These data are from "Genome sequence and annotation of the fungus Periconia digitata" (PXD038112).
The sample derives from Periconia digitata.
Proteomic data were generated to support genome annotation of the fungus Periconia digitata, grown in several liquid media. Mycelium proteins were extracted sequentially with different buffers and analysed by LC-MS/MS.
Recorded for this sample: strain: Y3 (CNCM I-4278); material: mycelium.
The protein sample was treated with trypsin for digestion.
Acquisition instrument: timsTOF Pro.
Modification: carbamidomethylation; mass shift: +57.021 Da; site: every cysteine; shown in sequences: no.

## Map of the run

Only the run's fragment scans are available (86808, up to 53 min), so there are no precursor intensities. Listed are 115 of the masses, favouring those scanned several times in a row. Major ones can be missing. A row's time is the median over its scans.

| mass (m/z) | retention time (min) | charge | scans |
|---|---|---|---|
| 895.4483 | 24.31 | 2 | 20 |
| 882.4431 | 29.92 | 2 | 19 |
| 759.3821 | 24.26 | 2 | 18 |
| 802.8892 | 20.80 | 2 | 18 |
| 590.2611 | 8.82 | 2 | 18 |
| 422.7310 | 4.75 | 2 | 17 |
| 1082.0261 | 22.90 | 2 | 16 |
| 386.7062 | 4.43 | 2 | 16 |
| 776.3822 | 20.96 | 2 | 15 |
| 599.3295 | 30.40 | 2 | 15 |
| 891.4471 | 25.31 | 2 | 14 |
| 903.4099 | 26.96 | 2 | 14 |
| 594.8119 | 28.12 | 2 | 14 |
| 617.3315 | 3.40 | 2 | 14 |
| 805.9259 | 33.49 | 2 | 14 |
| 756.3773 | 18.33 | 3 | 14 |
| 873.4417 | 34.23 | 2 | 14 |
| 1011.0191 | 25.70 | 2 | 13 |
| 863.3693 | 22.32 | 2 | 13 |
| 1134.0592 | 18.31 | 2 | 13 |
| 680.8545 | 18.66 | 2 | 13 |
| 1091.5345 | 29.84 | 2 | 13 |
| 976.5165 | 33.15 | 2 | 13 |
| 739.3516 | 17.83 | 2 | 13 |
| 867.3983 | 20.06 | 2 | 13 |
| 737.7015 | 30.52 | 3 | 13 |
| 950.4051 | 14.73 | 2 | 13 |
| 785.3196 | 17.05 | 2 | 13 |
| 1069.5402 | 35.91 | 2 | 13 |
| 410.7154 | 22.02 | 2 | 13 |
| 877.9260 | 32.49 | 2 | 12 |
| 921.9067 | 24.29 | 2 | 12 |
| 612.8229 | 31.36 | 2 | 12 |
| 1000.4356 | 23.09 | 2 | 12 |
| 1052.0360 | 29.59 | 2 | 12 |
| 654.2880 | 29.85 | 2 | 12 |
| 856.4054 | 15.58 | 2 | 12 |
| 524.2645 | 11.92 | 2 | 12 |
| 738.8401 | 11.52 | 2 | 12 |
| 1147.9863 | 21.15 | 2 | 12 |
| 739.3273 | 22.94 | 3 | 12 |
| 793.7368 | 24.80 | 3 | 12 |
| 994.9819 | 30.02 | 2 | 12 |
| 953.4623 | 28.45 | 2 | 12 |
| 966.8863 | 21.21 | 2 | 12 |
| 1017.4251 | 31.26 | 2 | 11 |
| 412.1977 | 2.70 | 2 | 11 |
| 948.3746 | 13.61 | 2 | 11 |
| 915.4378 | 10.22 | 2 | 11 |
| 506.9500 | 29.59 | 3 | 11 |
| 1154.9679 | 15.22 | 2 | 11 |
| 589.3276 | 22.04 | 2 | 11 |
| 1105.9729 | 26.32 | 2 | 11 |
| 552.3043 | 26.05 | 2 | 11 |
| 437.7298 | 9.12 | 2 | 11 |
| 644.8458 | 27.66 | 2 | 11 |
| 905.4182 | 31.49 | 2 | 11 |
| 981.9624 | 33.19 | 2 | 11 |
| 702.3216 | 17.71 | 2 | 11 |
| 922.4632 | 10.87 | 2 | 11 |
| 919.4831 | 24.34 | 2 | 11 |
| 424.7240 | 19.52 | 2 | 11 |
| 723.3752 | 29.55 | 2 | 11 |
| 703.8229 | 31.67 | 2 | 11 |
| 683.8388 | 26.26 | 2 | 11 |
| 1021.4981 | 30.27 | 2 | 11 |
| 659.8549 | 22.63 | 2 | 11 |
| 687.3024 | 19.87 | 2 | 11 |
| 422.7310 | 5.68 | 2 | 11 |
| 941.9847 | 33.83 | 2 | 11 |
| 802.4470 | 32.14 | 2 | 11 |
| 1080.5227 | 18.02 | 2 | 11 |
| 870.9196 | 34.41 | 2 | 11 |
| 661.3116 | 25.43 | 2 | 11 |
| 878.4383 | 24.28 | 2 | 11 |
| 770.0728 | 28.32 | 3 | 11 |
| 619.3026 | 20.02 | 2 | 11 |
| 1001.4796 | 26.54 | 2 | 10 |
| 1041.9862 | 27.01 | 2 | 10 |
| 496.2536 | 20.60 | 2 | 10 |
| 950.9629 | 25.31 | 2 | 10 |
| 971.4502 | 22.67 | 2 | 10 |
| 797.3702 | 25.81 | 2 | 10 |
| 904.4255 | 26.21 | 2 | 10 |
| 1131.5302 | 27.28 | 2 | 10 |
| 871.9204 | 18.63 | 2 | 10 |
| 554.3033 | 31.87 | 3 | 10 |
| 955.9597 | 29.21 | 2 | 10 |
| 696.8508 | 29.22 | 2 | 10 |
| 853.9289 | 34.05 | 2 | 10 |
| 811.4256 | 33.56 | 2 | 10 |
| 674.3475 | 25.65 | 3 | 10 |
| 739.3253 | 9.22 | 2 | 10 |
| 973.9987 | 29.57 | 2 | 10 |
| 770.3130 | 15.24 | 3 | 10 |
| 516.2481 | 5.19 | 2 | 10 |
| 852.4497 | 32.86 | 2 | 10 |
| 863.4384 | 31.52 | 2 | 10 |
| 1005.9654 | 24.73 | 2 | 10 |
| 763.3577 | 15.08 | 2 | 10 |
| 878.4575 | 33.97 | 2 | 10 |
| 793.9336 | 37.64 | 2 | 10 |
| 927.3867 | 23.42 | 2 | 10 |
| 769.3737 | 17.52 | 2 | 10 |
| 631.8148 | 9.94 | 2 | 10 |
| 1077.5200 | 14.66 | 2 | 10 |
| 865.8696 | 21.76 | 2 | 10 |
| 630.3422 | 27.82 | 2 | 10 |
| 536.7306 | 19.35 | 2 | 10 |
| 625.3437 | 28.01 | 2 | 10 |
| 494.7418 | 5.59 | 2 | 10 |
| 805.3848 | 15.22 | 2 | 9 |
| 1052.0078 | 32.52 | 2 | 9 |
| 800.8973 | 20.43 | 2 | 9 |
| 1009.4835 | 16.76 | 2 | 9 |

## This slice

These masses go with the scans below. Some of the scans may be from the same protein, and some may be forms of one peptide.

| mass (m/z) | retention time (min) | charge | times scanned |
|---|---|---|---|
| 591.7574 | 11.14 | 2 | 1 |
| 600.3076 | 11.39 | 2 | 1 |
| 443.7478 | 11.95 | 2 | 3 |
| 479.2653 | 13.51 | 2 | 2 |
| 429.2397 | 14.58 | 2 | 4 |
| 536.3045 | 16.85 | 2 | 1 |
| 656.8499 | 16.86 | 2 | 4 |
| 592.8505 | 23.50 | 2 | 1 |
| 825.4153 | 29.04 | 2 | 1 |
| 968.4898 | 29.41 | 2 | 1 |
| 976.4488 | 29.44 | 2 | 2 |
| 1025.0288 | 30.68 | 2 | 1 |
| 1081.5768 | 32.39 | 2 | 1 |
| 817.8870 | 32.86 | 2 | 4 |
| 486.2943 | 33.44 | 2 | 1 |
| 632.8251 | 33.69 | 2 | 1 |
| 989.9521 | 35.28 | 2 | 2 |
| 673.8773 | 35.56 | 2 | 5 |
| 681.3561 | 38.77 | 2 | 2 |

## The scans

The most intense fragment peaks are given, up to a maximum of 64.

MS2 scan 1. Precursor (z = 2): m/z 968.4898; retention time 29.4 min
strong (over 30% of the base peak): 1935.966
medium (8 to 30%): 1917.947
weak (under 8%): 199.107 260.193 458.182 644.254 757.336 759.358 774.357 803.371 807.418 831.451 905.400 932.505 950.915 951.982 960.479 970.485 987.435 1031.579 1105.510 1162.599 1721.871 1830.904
Leading candidate: QSASTGEIMVTNDGATILK (probable, 90%)
Source protein: T-complex protein 1 subunit beta (PDIGIT_LOCUS14949, A0A9W4XRN8)
Peak labels:
260.19: y(2)
458.18: b(5)-NH3
644.25: b(7)-NH3
757.34: b(8)-NH3
774.36: b(8)
831.45: y(8)
905.40: b(9)
932.51: y(9)
987.44: b(10)-NH3
1031.58: y(10)
1105.51: b(11)
1162.60: y(11)
1935.97: parent

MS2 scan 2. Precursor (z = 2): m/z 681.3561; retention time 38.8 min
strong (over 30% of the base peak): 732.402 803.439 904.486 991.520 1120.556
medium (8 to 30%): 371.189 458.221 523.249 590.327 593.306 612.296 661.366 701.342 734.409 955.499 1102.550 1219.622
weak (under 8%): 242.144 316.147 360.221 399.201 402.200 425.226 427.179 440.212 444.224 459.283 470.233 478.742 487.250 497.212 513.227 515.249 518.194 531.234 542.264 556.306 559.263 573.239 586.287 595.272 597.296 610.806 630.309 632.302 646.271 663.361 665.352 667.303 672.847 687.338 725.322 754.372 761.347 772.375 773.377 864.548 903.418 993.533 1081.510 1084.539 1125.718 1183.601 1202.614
Leading candidate: GVVDSTAAAMVAAAK (favoured, 75%); else something else (outside chance, 25%)
Peak labels:
360.22: y(4)
371.19: b(4)
440.21: b(5)-H2O
458.22: b(5)
559.26: b(6)
590.33: y(6)
612.30: b(7)-H2O
630.31: b(7)
661.37: y(7)
672.85: parent-NH3++
701.34: b(8)
732.40: y(8)
754.37: b(9)-H2O
772.38: b(9)
803.44: y(9)
903.42: b(10)
904.49: y(10)
991.52: y(11)

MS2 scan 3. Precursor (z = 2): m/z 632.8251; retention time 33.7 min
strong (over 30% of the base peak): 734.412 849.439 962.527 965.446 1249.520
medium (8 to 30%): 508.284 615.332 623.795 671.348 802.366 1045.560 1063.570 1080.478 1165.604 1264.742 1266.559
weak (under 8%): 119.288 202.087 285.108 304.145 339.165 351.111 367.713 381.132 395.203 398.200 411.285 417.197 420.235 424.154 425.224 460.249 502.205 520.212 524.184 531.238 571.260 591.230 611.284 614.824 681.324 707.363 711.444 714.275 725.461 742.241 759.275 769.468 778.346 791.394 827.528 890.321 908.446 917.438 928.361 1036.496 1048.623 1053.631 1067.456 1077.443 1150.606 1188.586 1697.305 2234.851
Leading candidate: NSTLDPTTLFR (secure, 99%)
Source protein: Protein transport protein sec73 (PDIGIT_LOCUS10481, A0A9W4XMG6)
Peak labels:
367.71: y(6)++
398.20: b(4)-H2O
417.20: STLD internal
425.22: y(7)++
531.24: b(5)
734.41: y(6)
849.44: y(7)
962.53: y(8)
1045.56: y(9)-H2O
1063.57: y(9)
1150.61: y(10)

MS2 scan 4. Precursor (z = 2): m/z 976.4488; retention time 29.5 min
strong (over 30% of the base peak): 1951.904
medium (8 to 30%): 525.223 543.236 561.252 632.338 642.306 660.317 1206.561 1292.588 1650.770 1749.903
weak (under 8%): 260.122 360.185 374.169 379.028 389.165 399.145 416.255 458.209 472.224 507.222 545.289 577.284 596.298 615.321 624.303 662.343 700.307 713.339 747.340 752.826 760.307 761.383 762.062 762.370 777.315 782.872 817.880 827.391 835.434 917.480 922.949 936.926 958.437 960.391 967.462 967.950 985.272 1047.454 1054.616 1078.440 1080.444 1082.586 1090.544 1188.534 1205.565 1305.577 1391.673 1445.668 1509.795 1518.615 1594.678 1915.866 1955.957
Leading candidate: DSVSTAVSDDTLESEGLAR (secure, 99%)
Source protein: Protein transport protein sec73 (PDIGIT_LOCUS10481, A0A9W4XMG6)
Peak labels:
260.12: STA internal
389.17: b(4)
416.26: y(4)
543.24: b(6)-H2O
561.25: b(6)
615.32: y(6)-NH3
632.34: y(6)
642.31: b(7)-H2O
660.32: b(7)
747.34: b(8)
761.38: y(7)
967.46: parent-H2O++
967.95: parent-NH3++
1078.44: b(11)
1090.54: y(10)
1188.53: y(11)-NH3
1205.57: y(11)
1292.59: y(12)
1391.67: y(13)
1445.67: y(14)-NH3
1518.62: b(15)-H2O
1650.77: y(16)
1951.90: parent

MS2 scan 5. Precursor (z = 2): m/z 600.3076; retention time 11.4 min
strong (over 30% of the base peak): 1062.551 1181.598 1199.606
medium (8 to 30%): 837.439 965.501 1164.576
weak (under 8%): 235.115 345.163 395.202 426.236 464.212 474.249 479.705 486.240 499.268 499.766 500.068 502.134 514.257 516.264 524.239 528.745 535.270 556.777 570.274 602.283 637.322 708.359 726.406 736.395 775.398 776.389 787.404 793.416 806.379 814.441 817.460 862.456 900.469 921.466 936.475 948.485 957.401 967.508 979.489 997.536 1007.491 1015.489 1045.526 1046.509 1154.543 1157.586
Leading candidate: HPQTVIEGYR (secure, 99%)
Source protein: T-complex protein 1 subunit beta (PDIGIT_LOCUS14949, A0A9W4XRN8)
Peak labels:
235.12: b(2)
345.16: b(3)-H2O
395.20: y(3)
474.25: y(8)-H2O++
524.24: y(4)
637.32: y(5)
736.40: y(6)
787.40: b(7)-H2O
837.44: y(7)
948.49: y(8)-NH3
965.50: y(8)
1007.49: b(9)-H2O
1045.53: y(9)-NH3
1062.55: y(9)
1199.61: parent

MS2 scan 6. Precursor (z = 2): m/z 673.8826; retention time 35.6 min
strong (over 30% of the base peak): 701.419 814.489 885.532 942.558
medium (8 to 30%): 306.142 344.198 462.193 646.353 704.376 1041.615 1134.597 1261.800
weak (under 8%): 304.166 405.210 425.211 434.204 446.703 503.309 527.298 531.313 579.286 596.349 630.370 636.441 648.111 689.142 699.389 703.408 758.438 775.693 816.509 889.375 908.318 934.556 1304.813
Leading candidate: SAFVGAIAVGDLVK (secure, 99%)
Source protein: T-complex protein 1 subunit beta (PDIGIT_LOCUS14949, A0A9W4XRN8)
Peak labels:
306.14: b(3)
405.21: b(4)
531.31: y(5)
630.37: y(6)
646.35: b(7)
699.39: b(8)-H2O
701.42: y(7)
814.49: y(8)
885.53: y(9)
942.56: y(10)
1041.62: y(11)

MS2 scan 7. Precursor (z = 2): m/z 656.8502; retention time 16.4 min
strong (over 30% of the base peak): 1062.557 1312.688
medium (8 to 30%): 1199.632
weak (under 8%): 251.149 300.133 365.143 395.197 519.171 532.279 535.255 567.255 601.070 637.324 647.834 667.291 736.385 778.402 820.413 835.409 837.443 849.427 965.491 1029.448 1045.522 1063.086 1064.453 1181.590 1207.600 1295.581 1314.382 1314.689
Compared with scan 5, this peptide measures about 113.09 Da heavier. Recurring here: scan 5's y(3), y(5), y(6), y(7), y(8) and y(9).
Leading candidate: IHPQTVIEGYR (secure, 99%)
Source protein: T-complex protein 1 subunit beta (PDIGIT_LOCUS14949, A0A9W4XRN8)
Peak labels:
251.15: b(2)
395.20: y(3)
637.32: y(5)
647.83: parent-H2O++
736.39: y(6)
820.41: y(7)-NH3
837.44: y(7)
965.49: y(8)
1045.52: y(9)-NH3
1062.56: y(9)
1181.59: y(10)-H2O
1199.63: y(10)
1312.69: parent

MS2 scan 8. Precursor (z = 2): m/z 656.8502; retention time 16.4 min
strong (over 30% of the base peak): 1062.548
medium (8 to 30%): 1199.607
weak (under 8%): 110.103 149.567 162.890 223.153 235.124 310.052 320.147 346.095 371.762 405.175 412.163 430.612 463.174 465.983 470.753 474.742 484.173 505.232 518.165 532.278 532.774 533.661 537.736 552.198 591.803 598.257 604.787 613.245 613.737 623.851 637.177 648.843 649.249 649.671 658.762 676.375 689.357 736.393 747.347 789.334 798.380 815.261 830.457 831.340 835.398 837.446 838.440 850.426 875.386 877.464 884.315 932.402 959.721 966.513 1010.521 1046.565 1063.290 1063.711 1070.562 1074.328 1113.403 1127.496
The same precursor as scan 7 and at about the same time. Recurring here: that scan's y(6), y(7), y(9) and y(10).
Leading candidate: IHPQTVIEGYR (probable, 85%); else something else (outside chance, 15%)
Source protein: T-complex protein 1 subunit beta (PDIGIT_LOCUS14949, A0A9W4XRN8)
Peak labels:
223.15: a(2)
474.74: y(8)-NH3++
676.38: b(6)
736.39: y(6)
837.45: y(7)
1062.55: y(9)
1199.61: y(10)

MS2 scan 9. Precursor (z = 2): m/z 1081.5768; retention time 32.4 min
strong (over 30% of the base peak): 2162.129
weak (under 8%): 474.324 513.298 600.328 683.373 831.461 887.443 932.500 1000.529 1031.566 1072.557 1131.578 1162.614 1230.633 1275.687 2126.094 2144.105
Against scan 1, the neutral mass is about 226.17 Da heavier. The peaks in common include scan 1's y(8), y(9), y(10) and y(11). Shifted by that mass: that scan's b(8) to 1000.53 (b(10) here), b(9) to 1131.58 (b(11) here).
Leading candidate: ILQSASTGEIMVTNDGATILK (probable, 90%)
Source protein: T-complex protein 1 subunit beta (PDIGIT_LOCUS14949, A0A9W4XRN8)
Peak labels:
474.32: y(4)
513.30: b(5)
600.33: b(6)
683.37: b(7)-H2O
831.46: y(8)
887.44: b(9)
932.50: y(9)
1000.53: b(10)
1031.57: y(10)
1072.56: parent-H2O++
1131.58: b(11)
1162.61: y(11)
1230.63: b(12)
1275.69: y(12)
2162.13: parent

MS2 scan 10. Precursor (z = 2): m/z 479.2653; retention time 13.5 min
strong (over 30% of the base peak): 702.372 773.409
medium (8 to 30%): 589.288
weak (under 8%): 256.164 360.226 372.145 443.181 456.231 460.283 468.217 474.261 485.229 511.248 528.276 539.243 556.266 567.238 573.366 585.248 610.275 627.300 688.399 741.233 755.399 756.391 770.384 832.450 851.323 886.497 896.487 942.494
Leading candidate: AIALDNAAAK (secure, 99%)
Source protein: T-complex protein 1 subunit beta (PDIGIT_LOCUS14949, A0A9W4XRN8)
Peak labels:
256.16: b(3)
360.23: y(4)
474.26: y(5)
589.29: y(6)
702.37: y(7)
755.40: y(8)-H2O
756.39: y(8)-NH3
773.41: y(8)
886.50: y(9)

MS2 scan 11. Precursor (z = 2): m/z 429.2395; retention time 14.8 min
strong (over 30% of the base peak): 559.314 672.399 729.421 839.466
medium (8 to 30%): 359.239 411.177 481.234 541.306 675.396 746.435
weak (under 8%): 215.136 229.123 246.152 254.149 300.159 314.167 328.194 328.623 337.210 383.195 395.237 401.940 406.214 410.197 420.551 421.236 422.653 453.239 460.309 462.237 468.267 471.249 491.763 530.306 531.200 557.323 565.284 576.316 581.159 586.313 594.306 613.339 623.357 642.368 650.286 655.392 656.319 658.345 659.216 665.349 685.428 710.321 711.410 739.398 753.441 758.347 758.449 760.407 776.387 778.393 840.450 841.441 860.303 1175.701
Leading candidate: QGLEAIAR (probable, 95%)
Source protein: T-complex protein 1 subunit beta (PDIGIT_LOCUS14949, A0A9W4XRN8)
Peak labels:
246.15: y(2)
314.17: LEA internal
328.19: y(6)-NH3++
359.24: y(3)
410.20: b(4)-H2O
411.18: b(4)-NH3
481.23: b(5)-H2O
541.31: y(5)-H2O
559.31: y(5)
665.35: b(7)-H2O
672.40: y(6)
711.41: y(7)-H2O
729.42: y(7)

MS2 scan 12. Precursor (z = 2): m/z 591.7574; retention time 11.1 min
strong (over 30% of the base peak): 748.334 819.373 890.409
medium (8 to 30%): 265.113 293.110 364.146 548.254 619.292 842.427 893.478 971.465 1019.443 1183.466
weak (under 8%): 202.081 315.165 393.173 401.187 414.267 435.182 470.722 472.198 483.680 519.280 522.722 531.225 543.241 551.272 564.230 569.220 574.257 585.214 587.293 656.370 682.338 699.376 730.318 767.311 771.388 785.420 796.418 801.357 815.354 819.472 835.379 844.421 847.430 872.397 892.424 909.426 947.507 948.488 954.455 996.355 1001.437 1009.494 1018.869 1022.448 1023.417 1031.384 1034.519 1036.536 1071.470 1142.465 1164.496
Leading candidate: YEAAEAMNQR (secure, 99%)
Source protein: Kinesin light chain (PDIGIT_LOCUS11258, A0A9W4XNL0)
Peak labels:
265.11: a(2)
293.11: b(2)
364.15: b(3)
401.19: y(7)-H2O++
435.18: b(4)
531.23: y(4)-NH3
548.25: y(4)
564.23: b(5)
619.29: y(5)
730.32: y(6)-H2O
748.33: y(6)
801.36: y(7)-H2O
819.37: y(7)
872.40: y(8)-H2O
890.41: y(8)
1001.44: y(9)-H2O
1019.44: y(9)

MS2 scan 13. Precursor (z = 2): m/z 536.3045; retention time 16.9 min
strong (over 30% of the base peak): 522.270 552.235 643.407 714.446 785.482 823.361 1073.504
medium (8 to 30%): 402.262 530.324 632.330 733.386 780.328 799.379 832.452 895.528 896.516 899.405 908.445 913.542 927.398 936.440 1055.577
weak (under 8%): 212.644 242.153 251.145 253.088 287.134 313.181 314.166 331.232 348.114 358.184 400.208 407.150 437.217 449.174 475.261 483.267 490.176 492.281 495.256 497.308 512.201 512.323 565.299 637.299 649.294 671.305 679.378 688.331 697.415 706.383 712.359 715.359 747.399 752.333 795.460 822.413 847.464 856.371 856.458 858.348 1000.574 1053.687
Leading candidate: ASQAALQALAK (secure, 99%)
Source protein: T-complex protein 1 subunit beta (PDIGIT_LOCUS14949, A0A9W4XRN8)
Peak labels:
287.13: b(3)
331.23: y(3)
492.28: y(10)-NH3++
530.32: y(5)
643.41: y(6)
697.42: y(7)-NH3
714.45: y(7)
785.48: y(8)
896.52: y(9)-NH3
913.54: y(9)
1000.57: y(10)

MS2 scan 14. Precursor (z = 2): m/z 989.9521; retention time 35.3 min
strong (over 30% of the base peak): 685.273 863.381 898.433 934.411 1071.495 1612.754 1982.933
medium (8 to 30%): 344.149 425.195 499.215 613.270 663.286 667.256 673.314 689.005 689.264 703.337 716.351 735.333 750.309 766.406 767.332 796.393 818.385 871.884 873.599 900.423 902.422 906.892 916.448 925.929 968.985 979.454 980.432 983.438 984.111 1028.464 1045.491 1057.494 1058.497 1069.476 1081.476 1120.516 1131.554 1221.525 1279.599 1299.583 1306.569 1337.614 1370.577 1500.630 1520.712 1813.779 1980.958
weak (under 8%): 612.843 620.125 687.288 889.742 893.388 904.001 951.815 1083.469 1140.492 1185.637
Leading candidate: [Acetyl]-SSQNPTQIFAEDVSEER (probable, 90%)
Source protein: T-complex protein 1 subunit beta (PDIGIT_LOCUS14949, A0A9W4XRN8)
Peak labels:
703.34: y(12)-H2O++
767.33: b(7)-H2O
863.38: y(7)
898.43: b(8)
934.41: y(8)
1028.46: b(9)-NH3
1045.49: b(9)
1081.48: y(9)
1520.71: y(13)

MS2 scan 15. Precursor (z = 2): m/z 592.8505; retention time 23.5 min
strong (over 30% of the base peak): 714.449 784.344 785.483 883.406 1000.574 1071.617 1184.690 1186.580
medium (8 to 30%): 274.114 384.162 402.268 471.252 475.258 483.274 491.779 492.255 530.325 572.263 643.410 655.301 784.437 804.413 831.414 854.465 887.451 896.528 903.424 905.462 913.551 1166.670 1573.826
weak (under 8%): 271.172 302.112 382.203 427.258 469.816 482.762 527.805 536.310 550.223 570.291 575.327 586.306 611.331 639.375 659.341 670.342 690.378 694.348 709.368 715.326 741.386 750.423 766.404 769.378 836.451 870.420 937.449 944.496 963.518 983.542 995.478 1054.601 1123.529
Relative to scan 13, this peptide measures about 113.09 Da heavier. Shared peaks include scan 13's y(5), y(6), y(7), y(8), y(9) and y(10).
Leading candidate: IASQAALQALAK (secure, 99%)
Source protein: T-complex protein 1 subunit beta (PDIGIT_LOCUS14949, A0A9W4XRN8)
Peak labels:
382.20: b(4)-H2O
402.27: y(4)
471.25: b(5)
491.78: y(10)-H2O++
527.81: y(11)-NH3++
530.33: y(5)
536.31: y(11)++
643.41: y(6)
714.45: y(7)
766.40: b(8)-NH3
785.48: y(8)
836.45: b(9)-H2O
854.47: b(9)
896.53: y(9)-NH3
913.55: y(9)
983.54: y(10)-NH3
1000.57: y(10)
1054.60: y(11)-NH3
1071.62: y(11)
1184.69: parent

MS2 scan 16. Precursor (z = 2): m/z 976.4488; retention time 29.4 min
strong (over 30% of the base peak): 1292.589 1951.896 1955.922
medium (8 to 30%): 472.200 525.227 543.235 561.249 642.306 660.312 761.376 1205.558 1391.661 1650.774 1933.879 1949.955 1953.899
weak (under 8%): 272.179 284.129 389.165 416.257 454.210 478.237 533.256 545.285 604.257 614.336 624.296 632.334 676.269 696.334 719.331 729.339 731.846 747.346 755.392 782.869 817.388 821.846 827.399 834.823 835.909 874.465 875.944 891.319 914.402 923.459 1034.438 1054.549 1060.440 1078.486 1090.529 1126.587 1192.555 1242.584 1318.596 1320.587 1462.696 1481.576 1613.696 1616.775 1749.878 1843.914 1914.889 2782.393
The same precursor as scan 4 and at about the same time. Shared peaks include that scan's y(4), y(6), y(7), y(10), y(11), y(12), y(13) and y(16).
Leading candidate: DSVSTAVSDDTLESEGLAR (secure, 99%)
Source protein: Protein transport protein sec73 (PDIGIT_LOCUS10481, A0A9W4XMG6)
Peak labels:
389.17: b(4)
416.26: y(4)
472.20: b(5)-H2O
533.26: a(6)
543.24: b(6)-H2O
561.25: b(6)
632.33: y(6)
642.31: b(7)-H2O
660.31: b(7)
696.33: y(13)++
729.34: b(8)-H2O
731.85: y(14)++
747.35: b(8)
761.38: y(7)
874.47: y(8)
1060.44: b(11)-H2O
1090.53: y(10)
1205.56: y(11)
1292.59: y(12)
1320.59: b(13)
1391.66: y(13)
1462.70: y(14)
1650.77: y(16)
1951.90: parent

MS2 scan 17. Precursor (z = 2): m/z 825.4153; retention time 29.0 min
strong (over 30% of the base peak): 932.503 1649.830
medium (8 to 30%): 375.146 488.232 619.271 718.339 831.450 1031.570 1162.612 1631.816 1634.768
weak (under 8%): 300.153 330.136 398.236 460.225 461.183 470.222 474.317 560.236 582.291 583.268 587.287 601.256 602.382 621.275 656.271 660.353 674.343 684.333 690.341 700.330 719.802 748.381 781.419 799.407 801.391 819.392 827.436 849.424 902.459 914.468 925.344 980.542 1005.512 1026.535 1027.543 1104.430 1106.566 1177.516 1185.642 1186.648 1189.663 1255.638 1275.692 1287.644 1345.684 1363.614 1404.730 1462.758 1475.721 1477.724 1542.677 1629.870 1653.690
Relative to scan 1, this peptide measures about 286.15 Da lighter. Recurring here: scan 1's y(8), y(9), y(10) and y(11).
Leading candidate: STGEIMVTNDGATILK (probable, 90%)
Source protein: T-complex protein 1 subunit beta (PDIGIT_LOCUS14949, A0A9W4XRN8)
Peak labels:
300.15: GEI internal
375.15: b(4)
470.22: b(5)-H2O
488.23: b(5)
601.26: b(6)-H2O
602.38: y(6)
619.27: b(6)
690.34: a(7)
700.33: b(7)-H2O
718.34: b(7)
819.39: b(8)
831.45: y(8)
932.50: y(9)
1031.57: y(10)
1162.61: y(11)
1275.69: y(12)
1404.73: y(13)
1649.83: parent

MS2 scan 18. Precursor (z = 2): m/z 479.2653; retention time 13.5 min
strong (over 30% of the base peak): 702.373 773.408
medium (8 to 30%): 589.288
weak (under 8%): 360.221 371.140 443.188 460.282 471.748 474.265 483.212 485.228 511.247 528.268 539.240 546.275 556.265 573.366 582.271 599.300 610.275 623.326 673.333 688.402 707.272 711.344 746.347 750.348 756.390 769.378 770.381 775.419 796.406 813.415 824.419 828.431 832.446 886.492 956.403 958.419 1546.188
The same precursor as scan 10 and at about the same time. Recurring here: that scan's y(4), y(5), y(6), y(7), y(8) and y(9).
Leading candidate: AIALDNAAAK (secure, 99%)
Source protein: T-complex protein 1 subunit beta (PDIGIT_LOCUS14949, A0A9W4XRN8)
Peak labels:
360.22: y(4)
474.27: y(5)
589.29: y(6)
702.37: y(7)
773.41: y(8)
886.49: y(9)

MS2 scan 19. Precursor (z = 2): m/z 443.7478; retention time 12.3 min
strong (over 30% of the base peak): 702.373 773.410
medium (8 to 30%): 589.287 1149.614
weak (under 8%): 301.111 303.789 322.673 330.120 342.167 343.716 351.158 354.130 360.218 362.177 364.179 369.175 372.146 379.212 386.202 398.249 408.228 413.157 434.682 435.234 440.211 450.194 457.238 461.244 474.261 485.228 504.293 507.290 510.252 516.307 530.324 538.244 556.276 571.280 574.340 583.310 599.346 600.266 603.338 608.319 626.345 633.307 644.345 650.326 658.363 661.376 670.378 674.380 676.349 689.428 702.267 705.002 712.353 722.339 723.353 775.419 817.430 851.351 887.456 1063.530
Relative to scan 10, the neutral mass is about 71.04 Da lighter. The peaks in common include scan 10's y(4), y(5), y(6), y(7) and y(8).
Leading candidate: IALDNAAAK (secure, 99%)
Source protein: T-complex protein 1 subunit beta (PDIGIT_LOCUS14949, A0A9W4XRN8)
Peak labels:
301.11: DNA internal
360.22: y(4)
372.15: DNAA internal
435.23: parent-NH3++
457.24: y(5)-NH3
474.26: y(5)
510.25: b(5)-NH3
571.28: y(6)-H2O
589.29: y(6)
702.37: y(7)
723.35: b(8)-NH3
773.41: y(8)

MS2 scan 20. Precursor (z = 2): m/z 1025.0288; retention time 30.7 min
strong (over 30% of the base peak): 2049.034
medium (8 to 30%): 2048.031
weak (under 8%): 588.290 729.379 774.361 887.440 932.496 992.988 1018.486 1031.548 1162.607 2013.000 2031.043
Against scan 1, the neutral mass is about 113.08 Da heavier. Shared peaks include scan 1's y(9) and y(11). Moved by the same mass: scan 1's b(8) to 887.44 (b(9) here), b(9) to 1018.49 (b(10) here).
Leading candidate: LQSASTGEIMVTNDGATILK (probable, 90%)
Source protein: T-complex protein 1 subunit beta (PDIGIT_LOCUS14949, A0A9W4XRN8)
Peak labels:
588.29: b(6)
774.36: b(8)
887.44: b(9)
932.50: y(9)
1018.49: b(10)
1031.55: y(10)
1162.61: y(11)
2049.03: parent

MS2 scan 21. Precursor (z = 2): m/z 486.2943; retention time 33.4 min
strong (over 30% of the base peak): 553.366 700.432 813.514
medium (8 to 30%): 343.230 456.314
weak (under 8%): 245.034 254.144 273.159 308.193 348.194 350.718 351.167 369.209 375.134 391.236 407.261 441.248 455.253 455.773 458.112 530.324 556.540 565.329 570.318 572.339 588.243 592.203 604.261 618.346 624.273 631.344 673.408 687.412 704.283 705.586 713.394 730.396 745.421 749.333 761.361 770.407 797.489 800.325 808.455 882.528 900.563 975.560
Leading candidate: ASLFPLPVK (secure, 99%)
Source protein: Protein transport protein sec73 (PDIGIT_LOCUS10481, A0A9W4XMG6)
Peak labels:
254.14: b(3)-H2O
308.19: PLP internal
343.23: y(3)
350.72: y(6)++
407.26: y(7)++
456.31: y(4)
553.37: y(5)
700.43: y(6)
813.51: y(7)
882.53: y(8)-H2O

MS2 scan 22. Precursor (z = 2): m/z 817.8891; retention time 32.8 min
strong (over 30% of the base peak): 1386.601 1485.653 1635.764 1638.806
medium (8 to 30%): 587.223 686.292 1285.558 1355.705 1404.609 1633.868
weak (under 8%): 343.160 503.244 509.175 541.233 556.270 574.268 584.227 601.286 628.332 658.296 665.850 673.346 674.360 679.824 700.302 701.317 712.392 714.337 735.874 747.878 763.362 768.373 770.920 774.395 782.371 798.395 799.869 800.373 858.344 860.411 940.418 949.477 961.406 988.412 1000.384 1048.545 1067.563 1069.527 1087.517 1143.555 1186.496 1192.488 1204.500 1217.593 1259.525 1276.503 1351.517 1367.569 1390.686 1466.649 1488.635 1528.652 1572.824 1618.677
Leading candidate: VQDDEVGDGTTSVTVL (probable, 85%); else something else (outside chance, 15%)
Source protein: T-complex protein 1 subunit beta (PDIGIT_LOCUS14949, A0A9W4XRN8)
Peak labels:
343.16: b(3)
587.22: b(5)
658.30: a(6)
686.29: b(6)
858.34: b(8)
949.48: y(10)
1048.55: y(11)
1186.50: b(12)-H2O
1204.50: b(12)
1285.56: b(13)-H2O
1386.60: b(14)-H2O
1404.61: b(14)
1485.65: b(15)-H2O

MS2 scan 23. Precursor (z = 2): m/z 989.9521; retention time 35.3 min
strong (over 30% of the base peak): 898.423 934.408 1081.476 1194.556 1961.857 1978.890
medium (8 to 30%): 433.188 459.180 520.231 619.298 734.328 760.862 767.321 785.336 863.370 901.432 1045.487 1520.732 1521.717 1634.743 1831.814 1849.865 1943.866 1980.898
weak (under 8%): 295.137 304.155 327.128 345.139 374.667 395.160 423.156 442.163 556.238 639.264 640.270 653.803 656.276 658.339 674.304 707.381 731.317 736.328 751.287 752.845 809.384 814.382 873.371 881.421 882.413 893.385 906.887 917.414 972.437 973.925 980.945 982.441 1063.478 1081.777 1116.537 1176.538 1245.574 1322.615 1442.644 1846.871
Same precursor as scan 14 and at about the same time. The peaks in common include that scan's b(8), b(9), y(7), y(8), y(9) and y(13).
Leading candidate: [Acetyl]-SSQNPTQIFAEDVSEER (secure, 99%)
Source protein: T-complex protein 1 subunit beta (PDIGIT_LOCUS14949, A0A9W4XRN8)
Peak labels:
327.13: b(3)-H2O
345.14: b(3)
442.16: b(4)-NH3
459.18: b(4)
520.23: y(4)
556.24: b(5)
619.30: y(5)
639.26: b(6)-H2O
734.33: y(6)
760.86: y(13)++
767.32: b(7)-H2O
785.34: b(7)
809.38: y(14)-NH3++
863.37: y(7)
898.42: b(8)
934.41: y(8)
980.95: parent-H2O++
1045.49: b(9)
1063.48: y(9)-H2O
1081.48: y(9)
1116.54: b(10)
1176.54: y(10)-H2O
1194.56: y(10)
1245.57: b(11)
1322.62: y(11)
1442.64: b(13)-NH3
1520.73: y(13)
1634.74: y(14)
1831.81: y(16)-H2O
1849.87: y(16)
1978.89: parent

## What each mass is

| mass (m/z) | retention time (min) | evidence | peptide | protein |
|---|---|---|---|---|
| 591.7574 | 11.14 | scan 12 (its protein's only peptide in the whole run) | YEAAEAMNQR | Kinesin light chain (A0A9W4XNL0) (rests on one peptide) |
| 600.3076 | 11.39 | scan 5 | HPQTVIEGYR | T-complex protein 1 subunit beta (A0A9W4XRN8) |
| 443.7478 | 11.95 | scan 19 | IALDNAAAK | T-complex protein 1 subunit beta (A0A9W4XRN8) |
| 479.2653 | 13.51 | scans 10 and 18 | AIALDNAAAK | T-complex protein 1 subunit beta (A0A9W4XRN8) |
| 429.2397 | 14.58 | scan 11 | QGLEAIAR | T-complex protein 1 subunit beta (A0A9W4XRN8) |
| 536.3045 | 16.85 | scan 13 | ASQAALQALAK | T-complex protein 1 subunit beta (A0A9W4XRN8) |
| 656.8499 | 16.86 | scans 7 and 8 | IHPQTVIEGYR | T-complex protein 1 subunit beta (A0A9W4XRN8) |
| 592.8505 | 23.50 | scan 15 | IASQAALQALAK | T-complex protein 1 subunit beta (A0A9W4XRN8) |
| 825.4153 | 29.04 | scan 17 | STGEIMVTNDGATILK | T-complex protein 1 subunit beta (A0A9W4XRN8) |
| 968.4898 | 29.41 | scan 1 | QSASTGEIMVTNDGATILK | T-complex protein 1 subunit beta (A0A9W4XRN8) |
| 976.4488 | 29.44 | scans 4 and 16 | DSVSTAVSDDTLESEGLAR | Protein transport protein sec73 (A0A9W4XMG6) |
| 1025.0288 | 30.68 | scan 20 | LQSASTGEIMVTNDGATILK | T-complex protein 1 subunit beta (A0A9W4XRN8) |
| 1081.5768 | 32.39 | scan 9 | ILQSASTGEIMVTNDGATILK | T-complex protein 1 subunit beta (A0A9W4XRN8) |
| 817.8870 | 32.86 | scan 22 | VQDDEVGDGTTSVTVL | T-complex protein 1 subunit beta (A0A9W4XRN8) |
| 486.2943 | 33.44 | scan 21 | ASLFPLPVK | Protein transport protein sec73 (A0A9W4XMG6) |
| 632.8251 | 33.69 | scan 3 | NSTLDPTTLFR | Protein transport protein sec73 (A0A9W4XMG6) |
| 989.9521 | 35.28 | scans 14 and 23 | [Acetyl]-SSQNPTQIFAEDVSEER | T-complex protein 1 subunit beta (A0A9W4XRN8) |
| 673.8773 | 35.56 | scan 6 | SAFVGAIAVGDLVK | T-complex protein 1 subunit beta (A0A9W4XRN8) |
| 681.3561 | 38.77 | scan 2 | GVVDSTAAAMVAAAK (uncertain) | - |

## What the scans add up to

- Scans 1, 5, 6, 7, 8, 9, 10, 11, 13, 14, 15, 17, 18, 19, 20, 22 and 23: 14 peptides of T-complex protein 1 subunit beta (PDIGIT_LOCUS14949, A0A9W4XRN8). These scans cover residues 2-18, 25-38, 49-79, 87-102, 118-140 and 154-161 of its 530 residues.
- Scans 3, 4, 16 and 21: 3 peptides of Protein transport protein sec73 (PDIGIT_LOCUS10481, A0A9W4XMG6). These scans cover residues 19-29, 282-290 and 1250-1268 of its 1429 residues.